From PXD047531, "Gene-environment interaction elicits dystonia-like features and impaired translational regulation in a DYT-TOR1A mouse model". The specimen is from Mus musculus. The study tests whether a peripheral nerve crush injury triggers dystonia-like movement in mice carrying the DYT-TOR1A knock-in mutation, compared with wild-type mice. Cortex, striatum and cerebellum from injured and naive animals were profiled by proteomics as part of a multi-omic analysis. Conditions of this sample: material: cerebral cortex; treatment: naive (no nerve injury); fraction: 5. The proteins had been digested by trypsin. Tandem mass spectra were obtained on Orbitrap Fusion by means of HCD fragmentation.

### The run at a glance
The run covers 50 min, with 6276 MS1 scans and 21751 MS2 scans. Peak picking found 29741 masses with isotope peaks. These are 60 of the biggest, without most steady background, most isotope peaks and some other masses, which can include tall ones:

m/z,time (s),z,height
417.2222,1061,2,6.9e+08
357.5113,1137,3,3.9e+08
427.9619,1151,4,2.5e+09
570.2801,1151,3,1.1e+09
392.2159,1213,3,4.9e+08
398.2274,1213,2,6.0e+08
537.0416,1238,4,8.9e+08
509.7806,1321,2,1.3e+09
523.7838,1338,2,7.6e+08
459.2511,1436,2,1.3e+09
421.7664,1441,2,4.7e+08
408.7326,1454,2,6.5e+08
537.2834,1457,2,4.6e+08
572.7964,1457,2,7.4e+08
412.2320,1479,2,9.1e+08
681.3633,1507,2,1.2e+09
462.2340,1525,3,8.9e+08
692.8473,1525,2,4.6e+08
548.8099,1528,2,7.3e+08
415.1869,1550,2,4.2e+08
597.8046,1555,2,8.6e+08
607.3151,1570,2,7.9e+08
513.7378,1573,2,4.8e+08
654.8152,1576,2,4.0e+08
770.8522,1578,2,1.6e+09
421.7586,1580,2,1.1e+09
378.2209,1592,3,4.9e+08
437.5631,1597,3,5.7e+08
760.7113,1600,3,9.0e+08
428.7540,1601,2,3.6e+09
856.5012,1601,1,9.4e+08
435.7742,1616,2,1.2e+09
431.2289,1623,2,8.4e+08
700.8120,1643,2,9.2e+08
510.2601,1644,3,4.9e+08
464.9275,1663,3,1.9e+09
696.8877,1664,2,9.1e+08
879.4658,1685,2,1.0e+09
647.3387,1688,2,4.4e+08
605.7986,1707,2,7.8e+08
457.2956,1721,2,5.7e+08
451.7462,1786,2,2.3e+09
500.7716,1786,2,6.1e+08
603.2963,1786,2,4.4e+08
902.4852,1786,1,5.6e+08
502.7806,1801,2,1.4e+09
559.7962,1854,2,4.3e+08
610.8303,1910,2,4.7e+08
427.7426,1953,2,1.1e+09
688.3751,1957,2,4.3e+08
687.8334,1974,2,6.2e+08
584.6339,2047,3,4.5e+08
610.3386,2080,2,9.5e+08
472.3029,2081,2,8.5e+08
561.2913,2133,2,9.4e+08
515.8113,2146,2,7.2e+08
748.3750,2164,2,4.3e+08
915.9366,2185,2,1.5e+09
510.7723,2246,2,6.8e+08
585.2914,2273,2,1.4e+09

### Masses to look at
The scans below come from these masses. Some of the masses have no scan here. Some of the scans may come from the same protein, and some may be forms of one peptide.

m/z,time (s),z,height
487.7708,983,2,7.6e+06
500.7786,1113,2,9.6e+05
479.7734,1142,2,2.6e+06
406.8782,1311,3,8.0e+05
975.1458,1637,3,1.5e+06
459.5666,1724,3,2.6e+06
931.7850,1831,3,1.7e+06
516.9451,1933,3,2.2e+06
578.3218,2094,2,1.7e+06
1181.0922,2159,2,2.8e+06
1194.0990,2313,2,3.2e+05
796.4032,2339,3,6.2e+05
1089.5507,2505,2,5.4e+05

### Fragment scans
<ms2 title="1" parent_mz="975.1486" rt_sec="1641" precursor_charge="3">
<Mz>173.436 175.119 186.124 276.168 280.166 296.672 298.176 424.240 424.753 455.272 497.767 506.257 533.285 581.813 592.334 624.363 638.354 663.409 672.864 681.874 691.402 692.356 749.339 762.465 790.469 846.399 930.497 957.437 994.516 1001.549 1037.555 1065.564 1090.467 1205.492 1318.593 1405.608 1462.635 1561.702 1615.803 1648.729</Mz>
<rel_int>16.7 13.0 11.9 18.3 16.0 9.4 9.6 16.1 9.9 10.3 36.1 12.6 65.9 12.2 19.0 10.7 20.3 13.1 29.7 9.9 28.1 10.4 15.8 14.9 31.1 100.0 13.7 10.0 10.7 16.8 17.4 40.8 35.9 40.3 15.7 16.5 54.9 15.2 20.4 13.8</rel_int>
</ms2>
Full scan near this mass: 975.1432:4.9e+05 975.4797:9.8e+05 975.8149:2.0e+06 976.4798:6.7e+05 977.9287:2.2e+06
Ions assigned:
mz,ion
846.399,y8
533.285,b10^2
1462.635,y14
1065.564,b10
1205.492,y11
497.767,b9^2
1090.467,y10
790.469,b7
672.864,b13-H2O^2
691.402,b6
638.354,b12^2
592.334,b5
276.168,y2
1405.608,y13
280.166,int(PLS-H2O)
749.339,y7
1318.593,y12
1561.702,y15
1648.729,y16
663.409,a6
175.119,y1
506.257,y4
581.813,b11^2
994.516,b9
455.272,b4
957.437,y9-H2O
681.874,b13^2
298.176,int(PLS)
296.672,b5^2
Sequence: RLGQHVVGM(+15.99)APLSVGSLDDEPGGETETR 0.99

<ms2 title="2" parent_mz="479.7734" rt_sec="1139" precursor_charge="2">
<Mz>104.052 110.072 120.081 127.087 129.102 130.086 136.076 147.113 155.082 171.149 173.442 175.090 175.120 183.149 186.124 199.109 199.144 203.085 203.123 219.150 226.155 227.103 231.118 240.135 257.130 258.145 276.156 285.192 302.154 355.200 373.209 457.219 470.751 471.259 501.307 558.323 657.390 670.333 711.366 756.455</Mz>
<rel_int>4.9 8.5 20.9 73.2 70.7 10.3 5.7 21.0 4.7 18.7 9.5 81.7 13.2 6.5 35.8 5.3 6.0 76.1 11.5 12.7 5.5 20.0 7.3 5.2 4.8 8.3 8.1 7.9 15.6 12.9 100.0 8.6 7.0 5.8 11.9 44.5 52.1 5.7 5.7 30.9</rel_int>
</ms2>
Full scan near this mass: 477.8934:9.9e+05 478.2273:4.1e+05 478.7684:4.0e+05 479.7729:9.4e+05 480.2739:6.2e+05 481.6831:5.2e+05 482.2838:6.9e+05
Ions assigned:
mz,ion
373.209,y3
175.090,a2
203.085,b2
129.102,y1-H2O
657.390,y6
558.323,y5
186.124,int(GK)
756.455,y7
147.113,y1
227.103,int(PE)
171.149,int(VV-CO)
302.154,b3
355.200,y3-H2O
501.307,y4
203.123,int(MV-CO)
130.086,y1-NH3
258.145,y2-H2O
276.156,y2
285.192,int(VGK)
231.118,int(MV)
199.144,int(VV)
471.259,p-NH3^2
226.155,int(KP)
199.109,int(PE-CO)
104.052,imm M
Sequence: AMVVGKPEK 0.99

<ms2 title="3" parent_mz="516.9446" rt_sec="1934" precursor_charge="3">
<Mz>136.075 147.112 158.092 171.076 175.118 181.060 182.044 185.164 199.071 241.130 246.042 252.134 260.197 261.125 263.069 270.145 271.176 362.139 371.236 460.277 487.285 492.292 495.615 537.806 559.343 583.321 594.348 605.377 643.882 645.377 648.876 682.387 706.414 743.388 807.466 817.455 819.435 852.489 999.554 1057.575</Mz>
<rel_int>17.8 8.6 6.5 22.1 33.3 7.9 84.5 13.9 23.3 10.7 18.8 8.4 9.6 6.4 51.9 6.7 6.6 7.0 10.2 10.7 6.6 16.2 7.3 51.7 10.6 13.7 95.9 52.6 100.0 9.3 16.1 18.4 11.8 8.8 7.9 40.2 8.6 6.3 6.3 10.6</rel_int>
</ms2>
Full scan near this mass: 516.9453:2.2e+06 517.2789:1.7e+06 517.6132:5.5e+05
Ions assigned:
mz,ion
643.882,y11^2
594.348,y10^2
605.377,y5
263.069,b2
537.806,y9^2
817.455,y7
175.118,y1
199.071,b2-CH4SO
492.292,y4
1057.575,y9-NH3
495.615,p-CH4SO^3
362.139,b3
487.285,y8^2
271.176,y2-NH3
158.092,y1-NH3
Sequence: DM(+15.99)VITRPDIGFLR 0.99

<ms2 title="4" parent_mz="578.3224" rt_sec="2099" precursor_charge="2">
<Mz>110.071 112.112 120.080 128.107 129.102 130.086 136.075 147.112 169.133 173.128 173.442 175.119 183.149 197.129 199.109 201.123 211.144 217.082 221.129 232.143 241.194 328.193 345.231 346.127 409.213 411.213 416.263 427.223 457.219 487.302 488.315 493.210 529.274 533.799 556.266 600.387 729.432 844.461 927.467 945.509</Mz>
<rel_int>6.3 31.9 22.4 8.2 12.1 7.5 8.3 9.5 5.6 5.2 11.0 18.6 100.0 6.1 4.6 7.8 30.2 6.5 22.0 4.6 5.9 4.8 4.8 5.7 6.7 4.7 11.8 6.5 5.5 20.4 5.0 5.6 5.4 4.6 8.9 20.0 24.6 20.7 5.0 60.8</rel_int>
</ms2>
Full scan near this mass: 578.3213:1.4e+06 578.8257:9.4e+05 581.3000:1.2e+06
Ions assigned:
mz,ion
183.149,a2
945.509,y9
211.144,b2
729.432,y7
844.461,y8
487.302,y5
600.387,y6
175.119,y1
416.263,y4
556.266,b5
409.213,b4-H2O
427.223,b4
217.082,int(TD)
346.127,int(TDE)
345.231,y3
232.143,y2
Sequence: (+26.02)-ALTDELAALGR 0.85

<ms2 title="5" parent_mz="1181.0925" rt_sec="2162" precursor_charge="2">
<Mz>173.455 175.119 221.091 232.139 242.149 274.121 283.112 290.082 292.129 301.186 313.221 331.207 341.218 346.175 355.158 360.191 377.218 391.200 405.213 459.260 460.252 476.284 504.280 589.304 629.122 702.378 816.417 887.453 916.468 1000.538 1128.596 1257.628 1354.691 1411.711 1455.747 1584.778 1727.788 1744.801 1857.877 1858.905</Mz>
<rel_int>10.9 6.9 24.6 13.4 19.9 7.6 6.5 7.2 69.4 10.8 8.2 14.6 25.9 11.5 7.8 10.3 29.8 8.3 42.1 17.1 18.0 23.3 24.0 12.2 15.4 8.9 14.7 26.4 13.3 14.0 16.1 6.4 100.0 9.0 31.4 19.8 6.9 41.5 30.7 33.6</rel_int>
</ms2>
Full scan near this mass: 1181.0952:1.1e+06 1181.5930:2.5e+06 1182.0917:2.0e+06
Ions assigned:
mz,ion
1354.691,y12
292.129,b3
405.213,b4
1744.801,y15
1455.747,y13
1857.877,y16
377.218,a4
887.453,y8
341.218,int(GALV)
221.091,b2
504.280,b5
476.284,a5
242.149,int(QI)
1584.778,y14
460.252,y4
1128.596,y10
816.417,y7
331.207,y3
1000.538,y9
232.139,y2
702.378,y6
355.158,int(PEQ)
274.121,b3-H2O
1727.788,y15-NH3
175.119,y1
1257.628,y11
Sequence: YGALVIC(+57.02)ETPEQIANLEEVGR 0.99

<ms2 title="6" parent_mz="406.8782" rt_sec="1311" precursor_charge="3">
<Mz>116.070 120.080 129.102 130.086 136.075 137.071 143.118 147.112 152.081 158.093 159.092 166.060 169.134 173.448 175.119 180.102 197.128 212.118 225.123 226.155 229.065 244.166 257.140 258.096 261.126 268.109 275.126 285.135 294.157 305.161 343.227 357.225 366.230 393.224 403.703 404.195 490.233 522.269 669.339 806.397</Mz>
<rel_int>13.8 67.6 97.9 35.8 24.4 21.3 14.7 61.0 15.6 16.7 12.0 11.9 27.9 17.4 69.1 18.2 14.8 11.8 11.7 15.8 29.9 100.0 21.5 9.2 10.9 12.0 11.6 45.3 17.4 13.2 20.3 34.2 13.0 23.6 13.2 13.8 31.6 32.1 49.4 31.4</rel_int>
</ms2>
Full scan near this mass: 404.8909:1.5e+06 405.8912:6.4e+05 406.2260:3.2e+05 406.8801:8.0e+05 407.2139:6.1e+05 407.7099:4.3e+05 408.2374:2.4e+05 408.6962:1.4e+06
Ions assigned:
mz,ion
175.119,y1
120.080,imm F
669.339,y5
522.269,y4
806.397,y6
393.224,y3
158.093,y1-NH3
403.703,y6^2
305.161,y2-NH3
Sequence: KFHHFEAFR 0.99

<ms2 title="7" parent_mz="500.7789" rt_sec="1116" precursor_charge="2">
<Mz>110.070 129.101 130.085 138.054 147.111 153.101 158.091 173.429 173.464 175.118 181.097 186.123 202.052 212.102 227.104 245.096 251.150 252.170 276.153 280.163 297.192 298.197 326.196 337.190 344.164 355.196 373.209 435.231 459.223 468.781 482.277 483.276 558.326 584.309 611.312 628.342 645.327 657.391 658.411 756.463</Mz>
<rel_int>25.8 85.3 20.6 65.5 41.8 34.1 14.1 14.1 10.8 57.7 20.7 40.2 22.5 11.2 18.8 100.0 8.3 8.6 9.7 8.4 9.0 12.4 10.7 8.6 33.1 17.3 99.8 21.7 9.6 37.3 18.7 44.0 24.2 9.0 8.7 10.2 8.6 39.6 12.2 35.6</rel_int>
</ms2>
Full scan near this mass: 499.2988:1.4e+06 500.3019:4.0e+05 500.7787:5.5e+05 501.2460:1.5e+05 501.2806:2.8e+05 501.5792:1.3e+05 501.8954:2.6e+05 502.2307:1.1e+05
Compared with scan 2, the neutral mass is about 42.01 Da heavier. Recurring here: that scan's y1, y2, y3, y5, y6 and y7. Moved by the same mass: scan 2's b2 to 245.096, b3 to 344.164.
Ions assigned:
mz,ion
245.096,b2
373.209,y3
129.101,y1-H2O
147.111,y1
186.123,int(GK)
657.391,y6
468.781,p-CH4SO^2
756.463,y7
344.164,b3
558.326,y5
181.097,b2-CH4SO
130.085,y1-NH3
227.104,int(PE)
355.196,y3-H2O
628.342,b6
276.153,y2
611.312,b6-NH3
Sequence: (+26.02)-AM(+15.99)VVGKPEK 0.90

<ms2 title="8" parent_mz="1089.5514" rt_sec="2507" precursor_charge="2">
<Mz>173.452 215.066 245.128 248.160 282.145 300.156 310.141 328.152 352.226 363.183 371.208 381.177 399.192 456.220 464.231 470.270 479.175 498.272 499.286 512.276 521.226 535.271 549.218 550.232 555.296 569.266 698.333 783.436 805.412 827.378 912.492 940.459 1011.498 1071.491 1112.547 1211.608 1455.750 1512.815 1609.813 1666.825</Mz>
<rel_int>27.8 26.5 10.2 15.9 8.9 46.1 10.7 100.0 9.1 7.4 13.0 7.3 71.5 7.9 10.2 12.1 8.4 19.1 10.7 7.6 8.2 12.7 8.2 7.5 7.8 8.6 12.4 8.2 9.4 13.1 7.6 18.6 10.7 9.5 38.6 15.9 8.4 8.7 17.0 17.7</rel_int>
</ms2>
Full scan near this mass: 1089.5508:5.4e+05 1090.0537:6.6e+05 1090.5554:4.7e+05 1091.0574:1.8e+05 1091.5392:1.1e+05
Ions assigned:
mz,ion
328.152,b3
399.192,b4
300.156,a3
1112.547,y10
215.066,b2
498.272,int(PGPFV)
940.459,y8
1666.825,y16
1609.813,y15
248.160,y2
1211.608,y11
827.378,y7
535.271,y5
698.333,y6
310.141,b3-H2O
1011.498,y9
245.128,int(PF)
464.231,y4
805.412,y15^2
1455.750,y13
512.276,b5
363.183,y3
381.177,b4-H2O
Sequence: (+42.01)-DGLALGPGPFVTALEYATDTK 0.85

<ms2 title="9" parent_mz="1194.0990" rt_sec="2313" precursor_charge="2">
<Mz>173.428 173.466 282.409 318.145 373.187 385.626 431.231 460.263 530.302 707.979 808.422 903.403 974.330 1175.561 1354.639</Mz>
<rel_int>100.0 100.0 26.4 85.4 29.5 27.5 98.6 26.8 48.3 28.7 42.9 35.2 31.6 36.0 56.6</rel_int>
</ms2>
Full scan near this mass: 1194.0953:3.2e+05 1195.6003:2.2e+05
Ions assigned:
mz,ion
431.231,b4
318.145,b3
530.302,b5
373.187,int(VIC(+57.02))
Sequence: (+26.02)-YGALVIC(+57.02)ETPEQIANLEEVGR 0.40

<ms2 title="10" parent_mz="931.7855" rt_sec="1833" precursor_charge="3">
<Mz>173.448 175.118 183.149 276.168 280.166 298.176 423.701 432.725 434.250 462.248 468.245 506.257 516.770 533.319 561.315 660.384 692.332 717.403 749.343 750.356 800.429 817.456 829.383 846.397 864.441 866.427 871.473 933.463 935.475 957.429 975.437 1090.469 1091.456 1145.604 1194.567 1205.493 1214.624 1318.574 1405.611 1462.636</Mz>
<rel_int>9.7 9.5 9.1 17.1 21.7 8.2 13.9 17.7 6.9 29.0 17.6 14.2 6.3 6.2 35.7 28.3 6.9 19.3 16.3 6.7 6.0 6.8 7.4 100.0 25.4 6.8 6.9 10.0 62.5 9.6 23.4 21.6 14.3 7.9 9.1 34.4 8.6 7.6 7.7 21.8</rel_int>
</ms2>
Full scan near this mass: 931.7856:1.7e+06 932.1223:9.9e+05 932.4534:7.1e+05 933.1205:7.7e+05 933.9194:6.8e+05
Against scan 1, the neutral mass is about 130.09 Da lighter. Shared peaks include scan 1's y4, y7, y8, y10, y11, y12, y13 and y14. Shifted by that mass, divided by the ion's charge: scan 1's b5 to 462.248 (b4 here), b6 to 561.315 (b5 here), b7 to 660.384 (b6 here), b9 to 864.441 (b8 here), b9^2 to 432.725 (b8^2 here).
Ions assigned:
mz,ion
846.397,y8
935.475,b9
561.315,b5
1205.493,y11
462.248,b4
660.384,b6
864.441,b8
975.437,y9
1462.636,y14
280.166,int(PLS-H2O)
1090.469,y10
717.403,b7
432.725,b8^2
468.245,b9^2
276.168,y2
749.343,y7
506.257,y4
423.701,y8^2
957.429,y9-H2O
175.118,y1
1214.624,b12-H2O
298.176,int(PLS)
1145.604,b11
1405.611,y13
1318.574,y12
434.250,a4
516.770,b10^2
533.319,a5
Sequence: (+26.02)-LGQHVVGM(+15.99)APLSVGSLDDEPGGETETR 0.90

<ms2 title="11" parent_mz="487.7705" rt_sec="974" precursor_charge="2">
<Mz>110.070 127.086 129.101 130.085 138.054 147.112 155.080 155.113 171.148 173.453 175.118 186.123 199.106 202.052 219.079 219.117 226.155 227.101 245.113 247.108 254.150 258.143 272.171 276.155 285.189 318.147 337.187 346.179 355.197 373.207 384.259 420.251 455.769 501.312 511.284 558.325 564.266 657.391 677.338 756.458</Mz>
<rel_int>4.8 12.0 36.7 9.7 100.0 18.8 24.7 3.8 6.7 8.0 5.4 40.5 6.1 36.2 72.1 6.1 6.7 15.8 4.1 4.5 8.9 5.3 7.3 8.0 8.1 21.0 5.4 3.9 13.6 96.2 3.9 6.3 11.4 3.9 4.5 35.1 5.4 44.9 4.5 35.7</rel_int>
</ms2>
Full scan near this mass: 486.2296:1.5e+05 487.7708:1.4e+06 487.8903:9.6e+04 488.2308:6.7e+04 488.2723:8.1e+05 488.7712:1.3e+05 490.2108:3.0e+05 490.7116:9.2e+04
Against scan 2, this peptide measures about 15.99 Da heavier. Recurring here: that scan's y1, y2, y3, y5, y6 and y7. Shifted by that mass: that scan's b2 to 219.079, b3 to 318.147.
Ions assigned:
mz,ion
373.207,y3
219.079,b2
657.391,y6
186.123,int(GK)
129.101,y1-H2O
756.458,y7
558.325,y5
155.080,b2-CH4SO
318.147,b3
147.112,y1
227.101,int(PE)
355.197,y3-H2O
455.769,p-CH4SO^2
130.085,y1-NH3
254.150,b3-CH4SO
276.155,y2
226.155,int(KP)
199.106,int(PE-CO)
219.117,int(M(+15.99)V-CO)
258.143,y2-H2O
247.108,int(M(+15.99)V)
384.259,int(VVGK)
346.179,int(M(+15.99)VV)
Sequence: AM(+15.99)VVGKPEK 0.99

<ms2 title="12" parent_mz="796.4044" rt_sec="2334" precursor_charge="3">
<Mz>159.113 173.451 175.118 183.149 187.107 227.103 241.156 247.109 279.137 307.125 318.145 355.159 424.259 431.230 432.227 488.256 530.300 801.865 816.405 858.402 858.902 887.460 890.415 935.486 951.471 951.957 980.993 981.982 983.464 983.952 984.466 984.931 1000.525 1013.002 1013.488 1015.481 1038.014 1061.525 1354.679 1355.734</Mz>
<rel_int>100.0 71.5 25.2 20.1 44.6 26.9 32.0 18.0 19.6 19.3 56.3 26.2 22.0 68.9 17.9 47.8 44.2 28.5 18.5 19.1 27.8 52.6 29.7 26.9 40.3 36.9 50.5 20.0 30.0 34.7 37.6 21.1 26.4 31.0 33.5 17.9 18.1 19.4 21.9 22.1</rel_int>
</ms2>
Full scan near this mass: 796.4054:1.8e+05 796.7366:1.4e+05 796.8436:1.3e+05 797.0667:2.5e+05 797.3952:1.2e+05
Ions assigned:
mz,ion
431.230,b4
318.145,b3
887.460,y8
530.300,b5
1000.525,y9
175.118,y1
1354.679,y12
816.405,y7
247.109,b2
1015.481,b9-H2O
Sequence: (+26.02)-YGALVIC(+57.02)ETPEQIANLEEVGR 0.40

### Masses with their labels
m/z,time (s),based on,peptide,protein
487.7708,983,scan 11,AM(+15.99)VVGKPEK,Hdhd2
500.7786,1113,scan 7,(+26.02)-AM(+15.99)VVGKPEK,Hdhd2
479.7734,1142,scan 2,AMVVGKPEK,Hdhd2
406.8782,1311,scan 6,KFHHFEAFR,Clvs2
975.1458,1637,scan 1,RLGQHVVGM(+15.99)APLSVGSLDDEPGGETETR,Tsfm
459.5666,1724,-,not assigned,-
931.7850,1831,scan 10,(+26.02)-LGQHVVGM(+15.99)APLSVGSLDDEPGGETETR,Tsfm
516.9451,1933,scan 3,DM(+15.99)VITRPDIGFLR,Clvs2
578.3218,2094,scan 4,(+26.02)-ALTDELAALGR,Hsd17b11
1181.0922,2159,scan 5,YGALVIC(+57.02)ETPEQIANLEEVGR,Tsfm
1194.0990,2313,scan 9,(+26.02)-YGALVIC(+57.02)ETPEQIANLEEVGR (only a guess),"Tsfm, if the peptide is right"
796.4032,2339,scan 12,(+26.02)-YGALVIC(+57.02)ETPEQIANLEEVGR (only a guess),"Tsfm, if the peptide is right"
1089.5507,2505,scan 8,(+42.01)-DGLALGPGPFVTALEYATDTK,Hdhd2

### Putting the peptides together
- Scans 1, 5 and 10: 3 peptides of Elongation factor Ts, mitochondrial (Tsfm, Q9CZR8). These scans cover residues 233-281 of its 324 residues. Scans 9 and 12 may belong here too.
- Scans 2, 7, 8 and 11: 2 peptides of Haloacid dehalogenase-like hydrolase domain-containing protein 2 (Hdhd2, Q3UGR5). These scans cover residues 153-182 of its 259 residues.
- Scans 3 and 6: 2 peptides of Clavesin-2 (Clvs2, Q8BG92). These scans cover residues 36-48 and 62-70 of its 327 residues.